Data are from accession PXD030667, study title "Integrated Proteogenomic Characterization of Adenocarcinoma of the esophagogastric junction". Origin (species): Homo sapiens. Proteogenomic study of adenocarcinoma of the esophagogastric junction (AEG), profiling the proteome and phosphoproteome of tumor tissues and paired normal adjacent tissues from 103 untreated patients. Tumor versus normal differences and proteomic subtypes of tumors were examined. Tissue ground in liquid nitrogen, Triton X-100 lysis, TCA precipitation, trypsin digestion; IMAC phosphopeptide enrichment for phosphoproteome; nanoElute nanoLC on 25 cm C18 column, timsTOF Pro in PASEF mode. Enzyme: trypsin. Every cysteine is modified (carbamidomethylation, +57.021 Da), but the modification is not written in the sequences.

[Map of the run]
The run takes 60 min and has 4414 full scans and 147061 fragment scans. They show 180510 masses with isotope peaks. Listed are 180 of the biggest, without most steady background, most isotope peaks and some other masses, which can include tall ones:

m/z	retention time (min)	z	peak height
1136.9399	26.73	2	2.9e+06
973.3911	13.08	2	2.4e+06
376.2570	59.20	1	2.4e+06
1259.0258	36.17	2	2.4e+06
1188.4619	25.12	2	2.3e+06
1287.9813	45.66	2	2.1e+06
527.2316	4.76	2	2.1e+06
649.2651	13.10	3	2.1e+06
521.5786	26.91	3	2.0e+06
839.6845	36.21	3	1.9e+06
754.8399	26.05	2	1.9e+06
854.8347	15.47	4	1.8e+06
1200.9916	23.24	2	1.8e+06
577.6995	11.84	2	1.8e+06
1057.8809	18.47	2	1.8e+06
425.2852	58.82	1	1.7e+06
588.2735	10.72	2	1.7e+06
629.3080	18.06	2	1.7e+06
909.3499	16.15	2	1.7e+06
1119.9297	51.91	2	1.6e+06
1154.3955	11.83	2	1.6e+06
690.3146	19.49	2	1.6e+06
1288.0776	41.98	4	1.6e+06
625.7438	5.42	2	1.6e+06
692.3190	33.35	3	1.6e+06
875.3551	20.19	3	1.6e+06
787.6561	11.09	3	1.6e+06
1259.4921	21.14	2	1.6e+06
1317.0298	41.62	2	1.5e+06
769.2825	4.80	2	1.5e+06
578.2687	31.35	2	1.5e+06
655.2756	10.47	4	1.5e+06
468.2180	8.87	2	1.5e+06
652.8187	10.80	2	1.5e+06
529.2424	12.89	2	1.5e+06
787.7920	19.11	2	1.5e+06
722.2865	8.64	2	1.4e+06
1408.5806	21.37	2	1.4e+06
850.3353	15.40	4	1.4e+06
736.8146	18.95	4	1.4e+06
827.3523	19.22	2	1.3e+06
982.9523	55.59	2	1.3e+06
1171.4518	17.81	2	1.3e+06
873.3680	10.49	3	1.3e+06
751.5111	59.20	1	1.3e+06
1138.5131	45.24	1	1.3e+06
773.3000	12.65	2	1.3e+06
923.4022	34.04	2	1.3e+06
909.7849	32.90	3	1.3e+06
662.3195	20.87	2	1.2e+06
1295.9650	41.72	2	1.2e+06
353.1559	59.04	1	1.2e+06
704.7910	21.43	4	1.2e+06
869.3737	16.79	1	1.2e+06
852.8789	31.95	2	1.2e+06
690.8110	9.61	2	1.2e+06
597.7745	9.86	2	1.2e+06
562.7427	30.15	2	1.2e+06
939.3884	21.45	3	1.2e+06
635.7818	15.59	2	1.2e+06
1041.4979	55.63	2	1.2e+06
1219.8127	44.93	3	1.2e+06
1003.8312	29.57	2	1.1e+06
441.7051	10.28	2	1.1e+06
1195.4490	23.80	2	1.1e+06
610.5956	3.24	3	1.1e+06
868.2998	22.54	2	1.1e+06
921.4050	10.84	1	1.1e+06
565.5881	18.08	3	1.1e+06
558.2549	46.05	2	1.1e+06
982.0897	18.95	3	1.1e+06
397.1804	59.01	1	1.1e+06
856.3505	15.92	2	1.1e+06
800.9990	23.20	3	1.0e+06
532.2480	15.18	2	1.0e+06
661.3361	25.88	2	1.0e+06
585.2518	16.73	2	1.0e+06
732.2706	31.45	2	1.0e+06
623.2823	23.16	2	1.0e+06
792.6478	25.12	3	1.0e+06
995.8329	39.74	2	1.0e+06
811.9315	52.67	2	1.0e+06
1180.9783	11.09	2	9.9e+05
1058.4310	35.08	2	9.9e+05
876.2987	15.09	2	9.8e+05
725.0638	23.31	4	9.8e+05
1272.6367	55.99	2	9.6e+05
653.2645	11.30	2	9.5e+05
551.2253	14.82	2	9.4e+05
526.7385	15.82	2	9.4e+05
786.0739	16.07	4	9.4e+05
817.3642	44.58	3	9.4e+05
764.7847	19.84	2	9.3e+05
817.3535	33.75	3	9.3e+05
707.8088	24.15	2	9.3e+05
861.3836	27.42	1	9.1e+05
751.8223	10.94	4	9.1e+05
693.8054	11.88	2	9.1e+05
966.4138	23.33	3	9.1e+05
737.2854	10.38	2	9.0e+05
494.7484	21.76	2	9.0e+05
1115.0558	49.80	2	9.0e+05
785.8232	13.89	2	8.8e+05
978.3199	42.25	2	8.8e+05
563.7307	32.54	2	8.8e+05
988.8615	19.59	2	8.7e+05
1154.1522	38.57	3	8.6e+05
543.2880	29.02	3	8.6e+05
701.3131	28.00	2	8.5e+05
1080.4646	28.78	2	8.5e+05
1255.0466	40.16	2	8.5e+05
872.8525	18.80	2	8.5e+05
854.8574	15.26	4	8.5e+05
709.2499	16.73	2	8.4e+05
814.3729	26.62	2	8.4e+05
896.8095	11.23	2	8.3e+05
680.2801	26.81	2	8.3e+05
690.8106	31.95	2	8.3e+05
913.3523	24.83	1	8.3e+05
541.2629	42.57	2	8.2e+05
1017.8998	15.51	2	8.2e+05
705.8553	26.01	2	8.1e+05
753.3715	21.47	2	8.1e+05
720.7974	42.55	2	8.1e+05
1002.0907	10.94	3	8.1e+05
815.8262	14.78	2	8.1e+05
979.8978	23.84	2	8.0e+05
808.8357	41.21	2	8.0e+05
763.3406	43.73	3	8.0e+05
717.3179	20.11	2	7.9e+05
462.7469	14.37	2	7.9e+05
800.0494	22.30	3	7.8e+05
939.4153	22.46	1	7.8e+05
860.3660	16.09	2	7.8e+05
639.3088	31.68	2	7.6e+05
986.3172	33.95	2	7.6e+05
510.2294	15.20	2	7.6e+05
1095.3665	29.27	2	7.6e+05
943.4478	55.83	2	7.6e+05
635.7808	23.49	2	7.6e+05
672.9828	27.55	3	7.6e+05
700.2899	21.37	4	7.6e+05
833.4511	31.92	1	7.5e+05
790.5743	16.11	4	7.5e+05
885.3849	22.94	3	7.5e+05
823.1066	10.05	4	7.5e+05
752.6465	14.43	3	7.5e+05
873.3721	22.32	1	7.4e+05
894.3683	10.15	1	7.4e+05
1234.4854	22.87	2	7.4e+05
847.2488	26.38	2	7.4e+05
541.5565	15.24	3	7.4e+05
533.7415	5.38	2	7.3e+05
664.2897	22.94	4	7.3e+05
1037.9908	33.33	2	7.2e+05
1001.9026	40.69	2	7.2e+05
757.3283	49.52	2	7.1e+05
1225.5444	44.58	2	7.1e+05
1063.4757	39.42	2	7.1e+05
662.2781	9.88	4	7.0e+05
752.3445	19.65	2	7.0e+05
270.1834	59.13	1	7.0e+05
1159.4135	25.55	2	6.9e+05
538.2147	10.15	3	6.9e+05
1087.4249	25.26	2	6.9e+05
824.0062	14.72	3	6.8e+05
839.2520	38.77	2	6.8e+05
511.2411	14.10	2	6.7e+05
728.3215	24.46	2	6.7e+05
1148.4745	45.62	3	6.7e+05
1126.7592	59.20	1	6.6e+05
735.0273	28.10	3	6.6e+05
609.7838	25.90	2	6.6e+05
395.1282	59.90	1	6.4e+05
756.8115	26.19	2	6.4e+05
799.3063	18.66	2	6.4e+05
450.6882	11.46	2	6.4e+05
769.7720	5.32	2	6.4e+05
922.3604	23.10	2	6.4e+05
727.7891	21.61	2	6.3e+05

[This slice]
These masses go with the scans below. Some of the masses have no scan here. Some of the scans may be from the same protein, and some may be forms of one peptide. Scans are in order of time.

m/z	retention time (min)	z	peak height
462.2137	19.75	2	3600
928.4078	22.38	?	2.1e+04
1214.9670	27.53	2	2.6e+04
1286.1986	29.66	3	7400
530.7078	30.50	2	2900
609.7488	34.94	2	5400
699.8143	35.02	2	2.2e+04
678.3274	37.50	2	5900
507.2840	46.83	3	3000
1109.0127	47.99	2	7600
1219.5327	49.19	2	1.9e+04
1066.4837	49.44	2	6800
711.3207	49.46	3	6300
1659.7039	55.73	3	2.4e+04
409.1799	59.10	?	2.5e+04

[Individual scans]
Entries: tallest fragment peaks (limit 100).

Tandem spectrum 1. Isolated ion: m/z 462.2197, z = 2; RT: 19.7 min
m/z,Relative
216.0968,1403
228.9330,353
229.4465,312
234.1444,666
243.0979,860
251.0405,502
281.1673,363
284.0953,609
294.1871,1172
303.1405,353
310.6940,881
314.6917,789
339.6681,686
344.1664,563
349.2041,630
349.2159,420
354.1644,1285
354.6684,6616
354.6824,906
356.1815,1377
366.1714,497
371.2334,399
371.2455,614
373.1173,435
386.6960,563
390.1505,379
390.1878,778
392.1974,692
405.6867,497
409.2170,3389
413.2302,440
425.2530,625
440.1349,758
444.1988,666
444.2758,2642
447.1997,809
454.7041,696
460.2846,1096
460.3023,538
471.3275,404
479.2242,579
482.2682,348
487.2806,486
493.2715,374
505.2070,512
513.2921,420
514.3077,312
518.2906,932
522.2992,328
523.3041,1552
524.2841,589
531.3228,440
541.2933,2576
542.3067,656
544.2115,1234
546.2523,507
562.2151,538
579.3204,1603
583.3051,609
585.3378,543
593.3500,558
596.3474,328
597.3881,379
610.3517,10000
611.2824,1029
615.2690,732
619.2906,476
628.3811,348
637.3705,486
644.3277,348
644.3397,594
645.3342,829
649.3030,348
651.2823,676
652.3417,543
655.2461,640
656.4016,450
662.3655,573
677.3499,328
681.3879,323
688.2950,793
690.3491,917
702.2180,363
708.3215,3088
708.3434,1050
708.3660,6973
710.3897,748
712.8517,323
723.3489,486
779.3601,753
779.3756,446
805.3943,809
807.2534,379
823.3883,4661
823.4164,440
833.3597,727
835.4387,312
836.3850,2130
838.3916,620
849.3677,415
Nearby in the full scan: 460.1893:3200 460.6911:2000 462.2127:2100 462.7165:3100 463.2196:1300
Peaks accounted for: b_3 = 216.0968 | y_2 = 234.1444 | y_6^2 = 354.6684 | y_7^2 = 390.1878 | p-98^2 = 413.2302 | y_4 = 444.2758 | b_6-98 = 479.2242 | y_6-98 = 610.3517 | y_5 = 611.2824 | y_7-98 = 681.3879 | y_6 = 708.3434 | y_7 = 779.3756 | y_8 = 836.3850
Interpretation: SGAPS[+79.9663]PLSK (secure, 99%)
Source protein: Clathrin coat assembly protein AP180 (SNAP91, O60641)
Probable second peptide in the scan: TDEGIAYR, 2+, precursor 462.72. Ions: y_3 = 409.2170 | y_4 = 522.2992 | y_5 = 579.3204 | y_6 = 708.3660 | y_7 = 823.3883

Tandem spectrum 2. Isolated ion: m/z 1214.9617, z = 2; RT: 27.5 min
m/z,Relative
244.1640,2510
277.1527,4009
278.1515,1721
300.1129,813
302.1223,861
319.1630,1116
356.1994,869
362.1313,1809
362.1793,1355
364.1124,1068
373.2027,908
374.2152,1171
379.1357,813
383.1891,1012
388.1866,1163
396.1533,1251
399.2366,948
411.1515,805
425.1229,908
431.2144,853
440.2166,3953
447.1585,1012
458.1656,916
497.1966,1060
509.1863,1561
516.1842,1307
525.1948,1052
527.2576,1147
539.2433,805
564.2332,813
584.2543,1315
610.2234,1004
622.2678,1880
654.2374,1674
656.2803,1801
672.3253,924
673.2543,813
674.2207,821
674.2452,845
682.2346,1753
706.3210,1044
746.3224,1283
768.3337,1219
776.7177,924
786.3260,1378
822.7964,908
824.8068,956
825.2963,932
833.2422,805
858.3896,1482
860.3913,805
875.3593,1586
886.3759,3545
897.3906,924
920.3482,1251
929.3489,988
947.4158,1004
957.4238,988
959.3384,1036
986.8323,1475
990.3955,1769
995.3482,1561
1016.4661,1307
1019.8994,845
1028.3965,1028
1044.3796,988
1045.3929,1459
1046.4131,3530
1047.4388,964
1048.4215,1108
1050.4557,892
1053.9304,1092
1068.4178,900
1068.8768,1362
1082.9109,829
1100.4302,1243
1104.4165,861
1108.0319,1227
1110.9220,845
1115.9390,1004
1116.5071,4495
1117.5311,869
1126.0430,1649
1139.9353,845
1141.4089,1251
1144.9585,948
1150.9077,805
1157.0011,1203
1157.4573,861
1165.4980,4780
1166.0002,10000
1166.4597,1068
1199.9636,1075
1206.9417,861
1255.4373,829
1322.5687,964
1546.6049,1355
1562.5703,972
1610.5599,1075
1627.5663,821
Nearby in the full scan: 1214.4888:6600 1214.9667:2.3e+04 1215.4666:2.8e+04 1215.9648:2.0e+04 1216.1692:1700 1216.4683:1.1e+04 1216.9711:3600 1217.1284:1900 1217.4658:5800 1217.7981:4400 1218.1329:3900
Peaks accounted for: y_2 = 244.1640 | b_2 = 277.1527 | y_3 = 373.2027 | b_3 = 440.2166 | int YSEE = 509.1863 | b_4 = 527.2576 | b_5 = 656.2803 | y_6 = 746.3224 | y_14^2 = 822.7964 | y_7 = 875.3593 | b_7 = 886.3759 | y_17-17^2 = 986.8323 | y_17^2 = 995.3482 | y_9-18 = 1028.3965 | y_9 = 1046.4131 | b_10-98 = 1157.4573 | b_10 = 1255.4373 | y_14-98 = 1546.6049 | y_14-17 = 1627.5663
Interpretation: IYYSEETSS[+79.9663]DQGNEDEEEPK (uncertain, 55%); alternatively IYYSEETS[+79.9663]SDQGNEDEEEPK (outside chance, 35%); alternatively IYYSEET[+79.9663]SSDQGNEDEEEPK (outside chance, 5%)
These differ only in where the modification sits.
Source protein: 1-phosphatidylinositol 4,5-bisphosphate phosphodiesterase gamma-1 (PLCG1, P19174)

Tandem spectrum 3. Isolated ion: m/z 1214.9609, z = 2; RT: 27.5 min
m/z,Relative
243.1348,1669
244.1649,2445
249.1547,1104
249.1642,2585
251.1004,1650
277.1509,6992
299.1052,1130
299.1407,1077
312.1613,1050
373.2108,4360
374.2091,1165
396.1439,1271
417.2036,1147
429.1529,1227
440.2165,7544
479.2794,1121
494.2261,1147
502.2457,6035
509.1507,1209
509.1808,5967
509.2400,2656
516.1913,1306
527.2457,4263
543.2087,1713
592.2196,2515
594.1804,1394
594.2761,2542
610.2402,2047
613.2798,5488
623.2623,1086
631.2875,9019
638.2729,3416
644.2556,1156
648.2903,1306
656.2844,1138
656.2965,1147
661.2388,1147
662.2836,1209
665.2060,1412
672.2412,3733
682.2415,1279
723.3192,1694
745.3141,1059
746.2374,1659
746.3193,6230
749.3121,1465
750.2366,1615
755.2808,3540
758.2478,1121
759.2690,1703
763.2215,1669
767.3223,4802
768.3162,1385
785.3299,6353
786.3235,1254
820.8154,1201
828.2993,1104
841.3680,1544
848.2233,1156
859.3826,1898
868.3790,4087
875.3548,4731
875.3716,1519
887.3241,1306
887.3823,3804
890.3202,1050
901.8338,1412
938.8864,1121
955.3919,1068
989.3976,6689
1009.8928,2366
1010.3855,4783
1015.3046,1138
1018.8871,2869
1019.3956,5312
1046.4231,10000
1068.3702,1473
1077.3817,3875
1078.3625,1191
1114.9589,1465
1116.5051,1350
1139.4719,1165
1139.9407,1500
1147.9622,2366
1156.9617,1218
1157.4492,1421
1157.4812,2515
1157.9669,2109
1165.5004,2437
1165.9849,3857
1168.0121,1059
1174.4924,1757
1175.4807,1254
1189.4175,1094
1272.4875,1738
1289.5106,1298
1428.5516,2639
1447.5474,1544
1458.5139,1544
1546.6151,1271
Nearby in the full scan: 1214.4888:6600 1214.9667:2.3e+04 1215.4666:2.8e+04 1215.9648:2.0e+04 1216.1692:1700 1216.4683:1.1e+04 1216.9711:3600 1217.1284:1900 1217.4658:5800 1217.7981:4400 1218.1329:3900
Peaks accounted for: y_2 = 244.1649 | a_2 = 249.1642 | int YS = 251.1004 | b_2 = 277.1509 | y_3 = 373.2108 | b_3 = 440.2165 | y_4 = 502.2457 | b_4-18 = 509.2400 | b_4 = 527.2457 | int YYSE = 543.2087 | y_5-18 = 613.2798 | y_5 = 631.2875 | b_5-18 = 638.2729 | b_5 = 656.2965 | y_6 = 746.3193 | b_6-18 = 767.3223 | b_6 = 785.3299 | b_7-18 = 868.3790 | y_7 = 875.3548 | y_15^2 = 887.3241 | b_8-98 = 955.3919 | y_8 = 989.3976 | y_9 = 1046.4231 | y_18-17^2 = 1068.3702 | b_10-98 = 1157.4492 | p-98^2 = 1165.9849 | y_10 = 1174.4924 | y_11-17 = 1272.4875 | y_11 = 1289.5106 | y_14-98 = 1546.6151
Interpretation: IYYSEETS[+79.9663]SDQGNEDEEEPK (uncertain, 45%); alternatively IYYSEET[+79.9663]SSDQGNEDEEEPK (outside chance, 30%); alternatively IYYSEETSS[+79.9663]DQGNEDEEEPK (outside chance, 25%)
These differ only in where the modification sits.
Source protein: 1-phosphatidylinositol 4,5-bisphosphate phosphodiesterase gamma-1 (PLCG1, P19174)

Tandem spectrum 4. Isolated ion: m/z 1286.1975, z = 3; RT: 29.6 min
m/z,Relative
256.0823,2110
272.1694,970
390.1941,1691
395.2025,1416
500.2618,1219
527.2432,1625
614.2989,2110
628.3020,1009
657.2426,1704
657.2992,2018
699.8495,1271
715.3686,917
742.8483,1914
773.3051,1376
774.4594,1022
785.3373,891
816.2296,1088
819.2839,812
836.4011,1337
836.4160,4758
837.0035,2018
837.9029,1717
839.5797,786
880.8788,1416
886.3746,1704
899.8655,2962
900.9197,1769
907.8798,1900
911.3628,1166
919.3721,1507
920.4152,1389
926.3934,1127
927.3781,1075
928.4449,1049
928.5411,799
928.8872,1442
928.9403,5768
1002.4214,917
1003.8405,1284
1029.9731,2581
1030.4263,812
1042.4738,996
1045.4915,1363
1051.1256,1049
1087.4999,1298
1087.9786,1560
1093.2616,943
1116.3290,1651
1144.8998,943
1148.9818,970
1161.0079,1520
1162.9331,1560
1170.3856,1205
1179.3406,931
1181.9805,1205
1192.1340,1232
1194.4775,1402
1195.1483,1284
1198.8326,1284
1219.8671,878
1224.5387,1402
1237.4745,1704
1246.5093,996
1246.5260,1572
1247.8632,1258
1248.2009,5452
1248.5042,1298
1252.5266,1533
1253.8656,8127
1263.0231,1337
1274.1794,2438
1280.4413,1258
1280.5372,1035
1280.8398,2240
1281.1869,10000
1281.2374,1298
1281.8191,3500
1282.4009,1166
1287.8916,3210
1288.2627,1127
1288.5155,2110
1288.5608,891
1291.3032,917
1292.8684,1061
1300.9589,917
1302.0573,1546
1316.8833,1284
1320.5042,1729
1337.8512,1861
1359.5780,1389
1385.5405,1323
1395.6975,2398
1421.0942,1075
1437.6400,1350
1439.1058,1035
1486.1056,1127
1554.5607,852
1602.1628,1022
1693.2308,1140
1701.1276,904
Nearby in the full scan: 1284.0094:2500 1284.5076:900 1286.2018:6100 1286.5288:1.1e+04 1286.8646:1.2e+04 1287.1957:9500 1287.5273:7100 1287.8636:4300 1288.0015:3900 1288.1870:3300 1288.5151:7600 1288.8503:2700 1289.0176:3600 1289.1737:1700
Peaks accounted for: y_3 = 390.1941 | b_4 = 527.2432 | y_5 = 614.2989 | b_6 = 785.3373 | y_15^2 = 836.4160 | b_7 = 886.3746 | y_16^2 = 900.9197 | y_18^2 = 1029.9731 | y_19^2 = 1087.4999 | y_32^3 = 1248.5042 | p-17^3 = 1280.5372 | y_26^2 = 1486.1056 | b_13 = 1554.5607
Interpretation: IYYSEETSS[+79.9663]DQGNEDEEEPKEVSSSTELHSNEK (uncertain, 45%); alternatively IYYSEETS[+79.9663]SDQGNEDEEEPKEVSSSTELHSNEK (uncertain, 40%); alternatively other (outside chance, 15%)
These differ only in where the modification sits.
Source protein: 1-phosphatidylinositol 4,5-bisphosphate phosphodiesterase gamma-1 (PLCG1, P19174)

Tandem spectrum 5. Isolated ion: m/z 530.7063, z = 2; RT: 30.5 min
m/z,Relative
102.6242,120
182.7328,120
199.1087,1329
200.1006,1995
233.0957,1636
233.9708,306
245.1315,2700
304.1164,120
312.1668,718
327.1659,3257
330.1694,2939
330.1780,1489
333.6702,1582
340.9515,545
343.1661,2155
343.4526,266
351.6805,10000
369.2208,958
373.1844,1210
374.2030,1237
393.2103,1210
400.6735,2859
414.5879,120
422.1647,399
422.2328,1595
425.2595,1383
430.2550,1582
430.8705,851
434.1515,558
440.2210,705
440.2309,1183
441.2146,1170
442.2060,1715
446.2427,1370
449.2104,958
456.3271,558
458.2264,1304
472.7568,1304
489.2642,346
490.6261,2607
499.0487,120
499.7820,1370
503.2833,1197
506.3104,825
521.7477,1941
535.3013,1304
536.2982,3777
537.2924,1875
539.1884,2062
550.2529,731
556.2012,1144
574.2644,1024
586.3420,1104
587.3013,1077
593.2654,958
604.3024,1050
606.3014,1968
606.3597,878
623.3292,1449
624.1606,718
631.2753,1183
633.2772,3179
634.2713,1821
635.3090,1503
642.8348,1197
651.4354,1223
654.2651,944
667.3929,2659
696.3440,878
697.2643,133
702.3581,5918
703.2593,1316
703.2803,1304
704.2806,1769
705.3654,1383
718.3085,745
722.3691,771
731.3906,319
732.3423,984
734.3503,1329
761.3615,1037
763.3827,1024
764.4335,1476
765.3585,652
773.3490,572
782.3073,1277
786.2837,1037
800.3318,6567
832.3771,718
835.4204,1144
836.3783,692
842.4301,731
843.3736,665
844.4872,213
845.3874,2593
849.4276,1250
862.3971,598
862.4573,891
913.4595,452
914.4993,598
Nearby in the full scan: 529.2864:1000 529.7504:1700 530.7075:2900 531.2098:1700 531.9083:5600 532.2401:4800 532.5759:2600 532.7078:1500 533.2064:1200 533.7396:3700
Peaks accounted for: nothing assigned
Interpretation: not identified

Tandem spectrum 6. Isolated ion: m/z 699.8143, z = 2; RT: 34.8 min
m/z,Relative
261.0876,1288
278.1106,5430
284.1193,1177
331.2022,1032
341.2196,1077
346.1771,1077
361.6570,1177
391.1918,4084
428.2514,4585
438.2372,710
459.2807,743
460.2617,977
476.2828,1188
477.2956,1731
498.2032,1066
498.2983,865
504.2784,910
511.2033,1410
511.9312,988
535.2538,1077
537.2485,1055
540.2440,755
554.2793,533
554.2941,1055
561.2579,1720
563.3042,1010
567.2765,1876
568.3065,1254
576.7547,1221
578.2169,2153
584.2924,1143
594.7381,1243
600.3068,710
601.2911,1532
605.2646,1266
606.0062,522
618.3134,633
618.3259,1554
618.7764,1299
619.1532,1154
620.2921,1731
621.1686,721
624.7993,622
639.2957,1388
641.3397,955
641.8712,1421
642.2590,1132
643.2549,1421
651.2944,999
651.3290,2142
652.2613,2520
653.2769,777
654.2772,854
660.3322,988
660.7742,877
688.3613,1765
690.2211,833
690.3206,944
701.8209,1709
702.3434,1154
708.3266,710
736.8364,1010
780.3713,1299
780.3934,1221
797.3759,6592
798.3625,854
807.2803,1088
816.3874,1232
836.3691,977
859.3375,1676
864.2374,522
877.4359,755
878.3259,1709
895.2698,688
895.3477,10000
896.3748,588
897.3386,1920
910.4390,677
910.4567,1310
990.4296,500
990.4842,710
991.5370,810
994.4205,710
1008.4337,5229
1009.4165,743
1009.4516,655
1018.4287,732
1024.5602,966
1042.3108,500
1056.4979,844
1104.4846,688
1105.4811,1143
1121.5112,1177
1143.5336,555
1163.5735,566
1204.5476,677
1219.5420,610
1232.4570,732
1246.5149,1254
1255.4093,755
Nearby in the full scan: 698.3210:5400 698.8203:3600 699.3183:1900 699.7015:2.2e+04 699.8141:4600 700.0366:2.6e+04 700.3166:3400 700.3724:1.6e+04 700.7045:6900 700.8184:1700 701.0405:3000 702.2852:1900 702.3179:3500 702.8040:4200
Peaks accounted for: b_2-17 = 261.0876 | b_2 = 278.1106 | y_3 = 331.2022 | b_3 = 391.1918 | y_4 = 428.2514 | a_4 = 476.2828 | b_4 = 504.2784 | y_6-98 = 554.2941 | y_10^2 = 561.2579 | y_5-17 = 578.2169 | b_5-18 = 600.3068 | b_5-17 = 601.2911 | b_5 = 618.3259 | y_6 = 652.2613 | y_8-98 = 797.3759 | y_8-17 = 878.3259 | y_8 = 895.3477 | y_9-98 = 910.4567 | y_9-18 = 990.4296 | y_9 = 1008.4337 | y_10-17 = 1104.4846 | y_10 = 1121.5112
Interpretation: YNLINEGS[+79.9663]PPSK (secure, 98%)
Source protein: Schlafen family member 13 (SLFN13, Q68D06)

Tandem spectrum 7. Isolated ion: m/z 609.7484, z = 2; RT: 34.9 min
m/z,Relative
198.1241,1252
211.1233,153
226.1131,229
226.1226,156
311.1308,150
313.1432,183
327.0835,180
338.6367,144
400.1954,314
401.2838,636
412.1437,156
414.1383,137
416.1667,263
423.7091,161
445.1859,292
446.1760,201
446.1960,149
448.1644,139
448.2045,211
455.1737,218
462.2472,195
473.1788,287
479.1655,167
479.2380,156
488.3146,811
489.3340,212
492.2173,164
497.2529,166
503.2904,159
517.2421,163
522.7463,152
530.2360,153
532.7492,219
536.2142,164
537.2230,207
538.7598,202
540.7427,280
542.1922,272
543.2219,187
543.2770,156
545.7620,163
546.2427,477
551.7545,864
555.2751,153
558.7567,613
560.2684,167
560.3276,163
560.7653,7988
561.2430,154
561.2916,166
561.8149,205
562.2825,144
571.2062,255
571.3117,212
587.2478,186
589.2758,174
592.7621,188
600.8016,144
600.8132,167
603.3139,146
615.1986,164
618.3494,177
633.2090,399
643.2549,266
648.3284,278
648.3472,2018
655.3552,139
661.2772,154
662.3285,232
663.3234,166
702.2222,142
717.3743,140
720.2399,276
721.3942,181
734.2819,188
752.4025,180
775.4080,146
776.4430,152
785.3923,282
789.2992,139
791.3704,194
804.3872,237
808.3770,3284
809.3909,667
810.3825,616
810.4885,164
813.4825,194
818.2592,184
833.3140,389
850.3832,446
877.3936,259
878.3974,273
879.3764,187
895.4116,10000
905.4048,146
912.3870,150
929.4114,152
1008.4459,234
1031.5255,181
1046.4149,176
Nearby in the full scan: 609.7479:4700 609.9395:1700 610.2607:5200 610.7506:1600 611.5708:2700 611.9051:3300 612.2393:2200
Peaks accounted for: b_3-98 = 226.1131 | b_4-98 = 313.1432 | y_3 = 401.2838 | y_7^2 = 448.2045 | b_5-98 = 473.1788 | y_4 = 488.3146 | p-98^2 = 560.7653 | b_6-98 = 633.2090 | y_5 = 648.3472 | b_7-98 = 720.2399 | y_6 = 808.3770 | b_8-98 = 833.3140 | y_7-18 = 877.3936 | y_7-18 13C = 878.3974 | y_7 = 895.4116
Interpretation: GS[+79.9663]VSCCSLLR (secure, 99%)
Source protein: PAS domain-containing serine/threonine-protein kinase (PASK, Q96RG2)

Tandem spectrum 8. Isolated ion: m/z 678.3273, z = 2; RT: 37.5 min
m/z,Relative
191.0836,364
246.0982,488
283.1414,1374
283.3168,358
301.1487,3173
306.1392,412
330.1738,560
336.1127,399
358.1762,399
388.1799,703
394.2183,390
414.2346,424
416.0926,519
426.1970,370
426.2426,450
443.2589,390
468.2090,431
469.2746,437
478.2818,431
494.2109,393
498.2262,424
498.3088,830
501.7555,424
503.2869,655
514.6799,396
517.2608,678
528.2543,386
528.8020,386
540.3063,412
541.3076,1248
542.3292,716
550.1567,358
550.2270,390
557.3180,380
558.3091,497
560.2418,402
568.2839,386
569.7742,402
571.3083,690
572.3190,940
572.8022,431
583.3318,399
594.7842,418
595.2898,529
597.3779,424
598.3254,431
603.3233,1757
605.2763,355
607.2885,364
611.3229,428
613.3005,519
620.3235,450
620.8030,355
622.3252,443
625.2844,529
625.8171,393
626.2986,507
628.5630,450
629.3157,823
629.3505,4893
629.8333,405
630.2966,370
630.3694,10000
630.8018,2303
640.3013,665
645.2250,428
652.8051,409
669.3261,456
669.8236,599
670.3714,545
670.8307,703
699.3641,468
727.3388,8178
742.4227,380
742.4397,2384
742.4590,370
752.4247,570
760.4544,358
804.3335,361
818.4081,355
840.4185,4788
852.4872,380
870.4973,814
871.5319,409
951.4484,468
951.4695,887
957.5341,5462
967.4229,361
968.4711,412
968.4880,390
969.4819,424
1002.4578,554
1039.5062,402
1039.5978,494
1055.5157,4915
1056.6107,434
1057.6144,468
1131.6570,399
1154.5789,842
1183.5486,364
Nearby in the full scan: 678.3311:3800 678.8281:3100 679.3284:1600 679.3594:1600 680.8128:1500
Peaks accounted for: b_3-18 = 283.1414 | b_3 = 301.1487 | y_4-98 = 330.1738 | b_4 = 388.1799 | y_5-98 = 443.2589 | b_5-18 = 498.2262 | y_10^2 = 528.2543 | y_11-98^2 = 528.8020 | y_6-98 = 542.3292 | y_12-98^2 = 572.3190 | b_6-18 = 611.3229 | b_6 = 629.3157 | p-98^2 = 629.3505 | y_6 = 640.3013 | p-18^2 = 669.3261 | p-17^2 = 669.8236 | y_7 = 727.3388 | y_8-98 = 742.4397 | y_8 = 840.4185 | y_9-98 = 870.4973 | y_9-17 = 951.4484 | y_10-98 = 957.5341 | y_9 = 968.4880 | y_10 = 1055.5157 | y_11-98 = 1056.6107 | y_11-98 13C = 1057.6144 | y_11 = 1154.5789
Interpretation: NSVSQISVLS[+79.9663]GGK (secure, 99%)
Source protein: Actin-related protein 2/3 complex subunit 1B (ARPC1B, O15143)

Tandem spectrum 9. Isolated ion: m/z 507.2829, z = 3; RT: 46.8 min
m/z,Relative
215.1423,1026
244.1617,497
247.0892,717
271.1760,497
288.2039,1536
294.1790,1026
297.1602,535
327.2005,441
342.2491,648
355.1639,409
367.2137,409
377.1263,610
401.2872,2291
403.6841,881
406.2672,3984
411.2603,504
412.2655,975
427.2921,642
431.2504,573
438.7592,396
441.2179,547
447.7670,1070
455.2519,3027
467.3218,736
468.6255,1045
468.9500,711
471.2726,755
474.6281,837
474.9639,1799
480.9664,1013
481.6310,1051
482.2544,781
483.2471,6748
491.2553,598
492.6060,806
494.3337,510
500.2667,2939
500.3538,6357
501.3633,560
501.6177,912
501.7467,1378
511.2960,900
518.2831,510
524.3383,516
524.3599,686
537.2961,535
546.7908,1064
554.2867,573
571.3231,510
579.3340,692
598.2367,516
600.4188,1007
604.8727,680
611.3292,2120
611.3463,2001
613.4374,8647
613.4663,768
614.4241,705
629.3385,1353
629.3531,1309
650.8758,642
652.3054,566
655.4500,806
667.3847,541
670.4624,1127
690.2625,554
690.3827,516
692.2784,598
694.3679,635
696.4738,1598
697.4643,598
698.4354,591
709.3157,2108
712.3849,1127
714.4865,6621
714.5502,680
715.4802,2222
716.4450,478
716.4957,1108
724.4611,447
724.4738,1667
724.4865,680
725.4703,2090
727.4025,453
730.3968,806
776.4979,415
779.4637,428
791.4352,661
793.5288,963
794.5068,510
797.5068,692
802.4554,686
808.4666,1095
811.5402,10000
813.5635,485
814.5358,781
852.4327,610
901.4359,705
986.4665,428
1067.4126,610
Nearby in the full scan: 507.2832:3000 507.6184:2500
Peaks accounted for: y_2-17 = 271.1760 | y_2 = 288.2039 | int KPT = 327.2005 | b_5^2 = 355.1639 | b_3-18 = 377.1263 | y_3 = 401.2872 | b_6^2 = 403.6841 | y_7^2 = 406.2672 | int PTLV = 411.2603 | int TLVI = 427.2921 | p-98^3 = 474.6281 | b_4-98 = 483.2471 | y_4 = 500.3538 | p-17^3 = 501.6177 | b_8-18^2 = 501.7467 | b_9-98^2 = 511.2960 | y_10-98^2 = 604.8727 | b_5-98 = 611.3463 | y_5 = 613.4374 | b_5-17 = 692.2784 | y_6-18 = 696.4738 | y_6-17 = 697.4643 | b_5 = 709.3157 | y_6 = 714.4865 | y_7-18 = 793.5288 | y_7-17 = 794.5068 | y_7 = 811.5402
Interpretation: GRT[+79.9663]WKPTLVILR (secure, 99%)
Source protein: Actin-related protein 2/3 complex subunit 1B (ARPC1B, O15143)

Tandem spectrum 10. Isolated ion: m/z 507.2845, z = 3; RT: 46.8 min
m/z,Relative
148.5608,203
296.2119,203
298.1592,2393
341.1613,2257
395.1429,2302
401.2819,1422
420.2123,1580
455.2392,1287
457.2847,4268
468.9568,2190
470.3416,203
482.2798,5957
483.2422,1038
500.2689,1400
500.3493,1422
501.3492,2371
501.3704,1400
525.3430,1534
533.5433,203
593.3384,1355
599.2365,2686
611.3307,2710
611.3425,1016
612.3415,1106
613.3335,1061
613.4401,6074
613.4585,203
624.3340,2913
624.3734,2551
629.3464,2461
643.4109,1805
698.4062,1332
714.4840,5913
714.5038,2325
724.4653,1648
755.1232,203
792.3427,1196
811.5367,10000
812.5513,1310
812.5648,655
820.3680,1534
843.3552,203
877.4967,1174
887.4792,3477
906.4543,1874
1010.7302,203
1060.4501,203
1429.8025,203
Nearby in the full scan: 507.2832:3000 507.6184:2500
Same precursor as scan 9 and at about the same time. The peaks in common include scan 9's y_3, y_4, y_5, y_6 and y_7.
Peaks accounted for: b_3 = 395.1429 | y_3 = 401.2819 | b_4-98 = 483.2422 | y_4 = 500.3493 | b_5-98 = 611.3425 | y_5 = 613.4401 | b_11-98^2 = 624.3734 | y_6 = 714.4840 | y_7 = 811.5367
Interpretation: GRT[+79.9663]WKPTLVILR (secure, 99%)
Source protein: Actin-related protein 2/3 complex subunit 1B (ARPC1B, O15143)

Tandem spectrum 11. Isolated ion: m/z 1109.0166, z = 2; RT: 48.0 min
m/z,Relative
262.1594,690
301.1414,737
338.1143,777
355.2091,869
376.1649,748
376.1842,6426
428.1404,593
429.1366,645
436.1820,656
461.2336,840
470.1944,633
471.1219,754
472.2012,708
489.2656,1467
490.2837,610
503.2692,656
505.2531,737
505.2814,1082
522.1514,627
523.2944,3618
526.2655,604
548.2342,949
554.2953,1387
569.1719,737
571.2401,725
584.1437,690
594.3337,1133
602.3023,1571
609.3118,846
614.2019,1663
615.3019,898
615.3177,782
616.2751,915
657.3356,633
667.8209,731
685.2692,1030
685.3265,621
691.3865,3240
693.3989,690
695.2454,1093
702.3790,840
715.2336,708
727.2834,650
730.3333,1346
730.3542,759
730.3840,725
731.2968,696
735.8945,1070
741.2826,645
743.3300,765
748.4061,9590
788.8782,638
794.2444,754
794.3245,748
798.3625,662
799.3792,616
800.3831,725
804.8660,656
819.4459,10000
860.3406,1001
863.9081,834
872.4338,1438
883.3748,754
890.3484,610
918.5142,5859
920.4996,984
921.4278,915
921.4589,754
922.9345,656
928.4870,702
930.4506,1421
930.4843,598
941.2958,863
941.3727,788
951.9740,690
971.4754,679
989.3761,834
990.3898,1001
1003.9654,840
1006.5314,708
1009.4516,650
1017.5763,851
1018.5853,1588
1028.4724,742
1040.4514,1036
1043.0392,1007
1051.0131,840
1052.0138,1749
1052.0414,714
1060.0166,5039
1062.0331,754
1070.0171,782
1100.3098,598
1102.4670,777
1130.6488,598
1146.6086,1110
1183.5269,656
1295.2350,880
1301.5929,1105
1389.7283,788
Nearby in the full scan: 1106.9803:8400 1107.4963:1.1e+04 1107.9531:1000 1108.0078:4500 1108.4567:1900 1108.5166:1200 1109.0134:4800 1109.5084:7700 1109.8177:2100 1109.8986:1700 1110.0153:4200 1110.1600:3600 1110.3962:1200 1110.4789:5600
Peaks accounted for: y_3 = 355.2091 | b_3 = 376.1842 | int NEEV = 472.2012 | b_4 = 489.2656 | y_5 = 523.2944 | y_6 = 594.3337 | b_6-98 = 615.3177 | y_7 = 691.3865 | b_7-98 = 730.3333 | y_8 = 748.4061 | y_9 = 819.4459 | y_18-98^2 = 872.4338 | y_10 = 918.5142 | y_18^2 = 921.4278 | y_11 = 1017.5763 | p-98^2 = 1060.0166 | b_10-98 = 1102.4670 | y_12 = 1146.6086 | y_14 = 1389.7283
Interpretation: IFDLGS[+79.9663]DNEEVVAGPAPAHAK (secure, 99%)
Source protein: F-box/WD repeat-containing protein 5 (FBXW5, Q969U6)

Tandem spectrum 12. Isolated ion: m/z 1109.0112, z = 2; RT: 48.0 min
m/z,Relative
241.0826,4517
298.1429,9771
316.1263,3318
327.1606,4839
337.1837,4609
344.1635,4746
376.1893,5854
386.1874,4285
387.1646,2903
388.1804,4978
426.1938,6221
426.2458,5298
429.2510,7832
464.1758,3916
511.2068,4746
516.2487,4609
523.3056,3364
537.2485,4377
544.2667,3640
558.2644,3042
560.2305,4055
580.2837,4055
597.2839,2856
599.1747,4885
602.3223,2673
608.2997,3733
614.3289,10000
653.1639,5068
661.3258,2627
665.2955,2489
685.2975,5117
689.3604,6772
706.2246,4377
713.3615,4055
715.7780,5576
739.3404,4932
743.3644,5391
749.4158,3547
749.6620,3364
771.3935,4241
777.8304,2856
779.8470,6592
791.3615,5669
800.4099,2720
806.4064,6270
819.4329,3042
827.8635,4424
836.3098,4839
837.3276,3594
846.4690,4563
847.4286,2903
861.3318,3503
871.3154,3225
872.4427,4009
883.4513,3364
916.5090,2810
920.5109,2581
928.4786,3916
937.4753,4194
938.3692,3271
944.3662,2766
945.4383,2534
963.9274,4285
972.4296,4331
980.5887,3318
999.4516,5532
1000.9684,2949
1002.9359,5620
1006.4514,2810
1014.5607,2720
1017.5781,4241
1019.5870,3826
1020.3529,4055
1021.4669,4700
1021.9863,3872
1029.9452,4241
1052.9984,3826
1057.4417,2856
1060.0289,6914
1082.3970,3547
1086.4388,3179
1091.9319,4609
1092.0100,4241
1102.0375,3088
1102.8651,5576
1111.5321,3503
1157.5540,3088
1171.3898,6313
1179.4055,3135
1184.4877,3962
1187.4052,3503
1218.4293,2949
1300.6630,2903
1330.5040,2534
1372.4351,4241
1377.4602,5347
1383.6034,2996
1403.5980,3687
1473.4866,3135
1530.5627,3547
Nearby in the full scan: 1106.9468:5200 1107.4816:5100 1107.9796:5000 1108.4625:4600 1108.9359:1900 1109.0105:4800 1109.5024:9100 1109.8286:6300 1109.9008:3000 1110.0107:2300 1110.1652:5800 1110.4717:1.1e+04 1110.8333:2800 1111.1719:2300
The same precursor as scan 11 and at about the same time. Recurring here: scan 11's b_3, y_5, y_9 and y_11.
Peaks accounted for: b_3 = 376.1893 | y_4 = 426.2458 | y_5 = 523.3056 | y_9 = 819.4329 | y_16-17^2 = 827.8635 | y_18-98^2 = 872.4427 | y_11 = 1017.5781 | p-98^2 = 1060.0289
Interpretation: IFDLGS[+79.9663]DNEEVVAGPAPAHAK (probable, 90%)
Source protein: F-box/WD repeat-containing protein 5 (FBXW5, Q969U6)

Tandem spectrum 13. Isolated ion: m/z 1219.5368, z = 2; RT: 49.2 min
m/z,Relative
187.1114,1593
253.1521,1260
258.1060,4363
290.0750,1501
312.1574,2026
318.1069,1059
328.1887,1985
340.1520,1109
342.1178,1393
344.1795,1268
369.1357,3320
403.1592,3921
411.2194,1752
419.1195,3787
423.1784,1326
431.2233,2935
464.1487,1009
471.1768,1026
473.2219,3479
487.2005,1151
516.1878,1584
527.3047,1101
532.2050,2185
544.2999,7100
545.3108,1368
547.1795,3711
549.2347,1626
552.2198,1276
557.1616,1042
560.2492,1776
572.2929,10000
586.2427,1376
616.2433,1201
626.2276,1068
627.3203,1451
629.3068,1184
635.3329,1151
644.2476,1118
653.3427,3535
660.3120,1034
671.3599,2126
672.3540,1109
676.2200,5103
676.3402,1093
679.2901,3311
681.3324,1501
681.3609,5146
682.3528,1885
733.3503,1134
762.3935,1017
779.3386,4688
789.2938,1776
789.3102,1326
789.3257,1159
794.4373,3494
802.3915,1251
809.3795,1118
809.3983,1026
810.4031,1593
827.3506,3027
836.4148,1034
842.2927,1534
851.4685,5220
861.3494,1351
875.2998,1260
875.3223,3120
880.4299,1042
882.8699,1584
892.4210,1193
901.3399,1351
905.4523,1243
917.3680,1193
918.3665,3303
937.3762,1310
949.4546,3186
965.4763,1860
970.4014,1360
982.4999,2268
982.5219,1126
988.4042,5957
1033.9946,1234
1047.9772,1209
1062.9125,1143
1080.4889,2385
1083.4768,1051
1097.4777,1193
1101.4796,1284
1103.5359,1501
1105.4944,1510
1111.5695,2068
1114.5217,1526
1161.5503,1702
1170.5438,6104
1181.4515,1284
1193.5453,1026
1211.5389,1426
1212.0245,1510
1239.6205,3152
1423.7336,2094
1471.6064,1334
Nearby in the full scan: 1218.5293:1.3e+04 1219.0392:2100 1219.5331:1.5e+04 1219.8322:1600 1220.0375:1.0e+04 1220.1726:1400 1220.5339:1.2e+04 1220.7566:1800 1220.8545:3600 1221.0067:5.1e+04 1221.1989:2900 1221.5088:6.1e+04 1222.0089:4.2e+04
Peaks accounted for: b_3 = 403.1592 | int CEE = 419.1195 | y_4-98 = 431.2233 | b_4 = 532.2050 | y_5-98 = 544.2999 | int CEEQ = 547.1795 | y_6-98 = 681.3609 | y_6 = 779.3386 | b_6 = 789.3102 | y_7-98 = 794.4373 | y_8-98 = 851.4685 | y_7 = 892.4210 | b_7 = 917.3680 | y_8 = 949.4546 | b_8-18 = 970.4014 | y_9-98 = 982.5219 | b_8 = 988.4042 | y_18-98^2 = 1033.9946 | y_9 = 1080.4889 | b_9-18 = 1083.4768 | b_19-98^2 = 1097.4777 | b_9 = 1101.4796 | y_10-98 = 1111.5695 | p-98^2 = 1170.5438 | b_10-18 = 1211.5389 | y_11-98 = 1239.6205 | y_13-98 = 1423.7336 | b_12-18 = 1471.6064
Interpretation: ICEEQEQALQEMGLHLSQS[+79.9663]K (uncertain, 60%); alternatively ICEEQEQALQEMGLHLS[+79.9663]QSK (outside chance, 35%)
These differ only in where the modification sits.
Source protein: RUN and FYVE domain-containing protein 1 (RUFY1, Q96T51)

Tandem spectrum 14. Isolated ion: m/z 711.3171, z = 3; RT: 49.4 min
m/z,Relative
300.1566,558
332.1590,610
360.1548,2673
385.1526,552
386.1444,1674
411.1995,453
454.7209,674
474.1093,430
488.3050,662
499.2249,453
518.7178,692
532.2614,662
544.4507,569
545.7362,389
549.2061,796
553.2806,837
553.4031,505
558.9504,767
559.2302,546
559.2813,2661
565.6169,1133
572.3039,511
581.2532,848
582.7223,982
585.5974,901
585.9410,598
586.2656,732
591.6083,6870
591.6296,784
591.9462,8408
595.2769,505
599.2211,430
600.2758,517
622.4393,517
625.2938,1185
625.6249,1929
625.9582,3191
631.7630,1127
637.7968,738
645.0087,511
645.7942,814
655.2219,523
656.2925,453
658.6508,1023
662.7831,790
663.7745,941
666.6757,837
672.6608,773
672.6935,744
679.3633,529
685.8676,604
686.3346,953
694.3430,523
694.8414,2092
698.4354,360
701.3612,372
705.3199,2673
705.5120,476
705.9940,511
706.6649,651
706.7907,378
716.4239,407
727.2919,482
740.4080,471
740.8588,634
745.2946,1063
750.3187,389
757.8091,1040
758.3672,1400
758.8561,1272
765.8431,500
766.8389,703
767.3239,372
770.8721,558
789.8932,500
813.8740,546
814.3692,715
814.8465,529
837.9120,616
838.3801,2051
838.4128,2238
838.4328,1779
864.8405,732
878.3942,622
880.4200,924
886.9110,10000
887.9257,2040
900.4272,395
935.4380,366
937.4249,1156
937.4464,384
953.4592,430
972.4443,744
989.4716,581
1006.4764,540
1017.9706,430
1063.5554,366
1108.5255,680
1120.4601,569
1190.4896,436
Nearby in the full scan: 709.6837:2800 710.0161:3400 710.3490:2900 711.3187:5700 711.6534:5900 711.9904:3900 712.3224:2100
Peaks accounted for: int LAD = 300.1566 | a_3 = 332.1590 | b_3 = 360.1548 | y_10-98^2 = 532.2614 | y_9^2 = 545.7362 | y_10^2 = 581.2532 | y_15^3 = 591.6083 | y_15^3 13C = 591.9462 | b_5-18 = 599.2211 | y_16^3 = 625.2938 | y_16^3 13C = 625.6249 | y_16^3 13C2 = 625.9582 | y_11^2 = 637.7968 | y_12^2 = 694.3430 | p-18^3 = 705.3199 | b_6-18 = 727.2919 | y_7-98 = 740.4080 | b_6 = 745.2946 | y_6-17 = 750.3187 | y_13^2 = 758.3672 | y_7 = 838.3801 | y_15-17^2 = 878.3942 | y_15^2 = 886.9110 | y_16^2 = 937.4249 | b_8-18 = 953.4592
Interpretation: [-17.0265]-QFTPCQLLADHANS[+79.9663]PNKK (probable, 90%)
Source protein: Trifunctional enzyme subunit alpha, mitochondrial (HADHA, P40939)

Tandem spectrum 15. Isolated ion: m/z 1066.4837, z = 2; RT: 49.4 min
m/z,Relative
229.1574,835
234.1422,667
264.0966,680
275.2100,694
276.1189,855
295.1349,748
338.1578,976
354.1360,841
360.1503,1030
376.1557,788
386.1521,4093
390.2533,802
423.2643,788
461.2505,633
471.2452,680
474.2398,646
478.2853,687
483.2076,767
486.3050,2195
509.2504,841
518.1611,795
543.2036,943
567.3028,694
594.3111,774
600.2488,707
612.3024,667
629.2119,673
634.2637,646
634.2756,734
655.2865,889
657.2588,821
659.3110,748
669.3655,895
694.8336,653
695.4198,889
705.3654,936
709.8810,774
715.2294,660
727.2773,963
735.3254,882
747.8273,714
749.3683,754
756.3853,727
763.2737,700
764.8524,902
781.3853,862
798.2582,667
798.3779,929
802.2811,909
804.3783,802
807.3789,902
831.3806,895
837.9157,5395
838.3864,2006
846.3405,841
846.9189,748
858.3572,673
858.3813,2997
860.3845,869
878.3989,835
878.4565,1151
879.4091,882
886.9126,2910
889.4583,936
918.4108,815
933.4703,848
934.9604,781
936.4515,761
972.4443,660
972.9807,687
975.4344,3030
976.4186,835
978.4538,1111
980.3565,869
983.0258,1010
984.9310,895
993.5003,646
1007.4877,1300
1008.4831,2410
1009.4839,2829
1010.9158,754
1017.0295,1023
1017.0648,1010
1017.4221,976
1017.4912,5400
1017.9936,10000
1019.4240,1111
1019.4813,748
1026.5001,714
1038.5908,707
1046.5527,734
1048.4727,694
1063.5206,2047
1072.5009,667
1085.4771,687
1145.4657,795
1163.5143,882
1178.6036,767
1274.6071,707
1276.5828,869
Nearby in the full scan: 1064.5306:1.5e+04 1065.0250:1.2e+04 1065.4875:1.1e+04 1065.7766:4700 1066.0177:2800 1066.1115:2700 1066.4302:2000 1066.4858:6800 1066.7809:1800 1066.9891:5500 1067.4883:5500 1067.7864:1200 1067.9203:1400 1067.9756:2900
The same neutral mass as scan 14, at another charge and at about the same time. Shared peaks include scan 14's b_3, y_7 and y_15^2.
Peaks accounted for: y_2 = 275.2100 | b_3 = 360.1503 | int PCQ = 386.1521 | y_4 = 486.3050 | y_6-98 = 669.3655 | b_6-18 = 727.2773 | y_13-18^2 = 749.3683 | y_15-98^2 = 837.9157 | y_7 = 838.3864 | b_7 = 858.3813 | y_15-17^2 = 878.3989 | y_15^2 = 886.9126 | y_8 = 975.4344 | b_17-17^2 = 984.9310 | p-98^2 = 1017.4912 | p-98^2 13C = 1017.9936 | y_10-98 = 1063.5206 | y_11 = 1274.6071 | b_11-18 = 1276.5828
Interpretation: [-17.0265]-QFTPCQLLADHANS[+79.9663]PNKK (probable, 90%)
Source protein: Trifunctional enzyme subunit alpha, mitochondrial (HADHA, P40939)

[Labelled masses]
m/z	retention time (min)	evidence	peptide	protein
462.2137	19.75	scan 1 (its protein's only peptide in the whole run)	SGAPS[+79.9663]PLSK	SNAP91 (rests on one peptide)
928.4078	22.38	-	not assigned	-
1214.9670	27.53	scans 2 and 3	IYYSEETSS[+79.9663]DQGNEDEEEPK (site uncertain)	PLCG1
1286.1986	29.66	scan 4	IYYSEETSS[+79.9663]DQGNEDEEEPKEVSSSTELHSNEK (site uncertain)	PLCG1
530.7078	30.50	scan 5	not assigned	-
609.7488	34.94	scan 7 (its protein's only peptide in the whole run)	GS[+79.9663]VSCCSLLR	PASK (rests on one peptide)
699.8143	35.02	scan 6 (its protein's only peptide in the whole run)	YNLINEGS[+79.9663]PPSK	SLFN13 (rests on one peptide)
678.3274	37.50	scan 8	NSVSQISVLS[+79.9663]GGK	ARPC1B
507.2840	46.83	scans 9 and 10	GRT[+79.9663]WKPTLVILR	ARPC1B
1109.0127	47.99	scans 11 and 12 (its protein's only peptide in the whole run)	IFDLGS[+79.9663]DNEEVVAGPAPAHAK	FBXW5 (rests on one peptide)
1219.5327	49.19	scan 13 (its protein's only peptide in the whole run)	ICEEQEQALQEMGLHLSQS[+79.9663]K (site uncertain)	RUFY1 (rests on one peptide)
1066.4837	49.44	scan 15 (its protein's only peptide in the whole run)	[-17.0265]-QFTPCQLLADHANS[+79.9663]PNKK	HADHA (rests on one peptide)
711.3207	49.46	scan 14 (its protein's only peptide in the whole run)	[-17.0265]-QFTPCQLLADHANS[+79.9663]PNKK	HADHA (rests on one peptide)
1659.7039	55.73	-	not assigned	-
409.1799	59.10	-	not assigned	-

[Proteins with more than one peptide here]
- Scans 2, 3 and 4: 2 peptides of 1-phosphatidylinositol 4,5-bisphosphate phosphodiesterase gamma-1 (PLCG1, P19174). These scans cover residues 517-549 of its 1290 residues.
- Scans 8, 9 and 10: 2 peptides of Actin-related protein 2/3 complex subunit 1B (ARPC1B, O15143). These scans cover residues 83-94 and 327-339 of its 372 residues.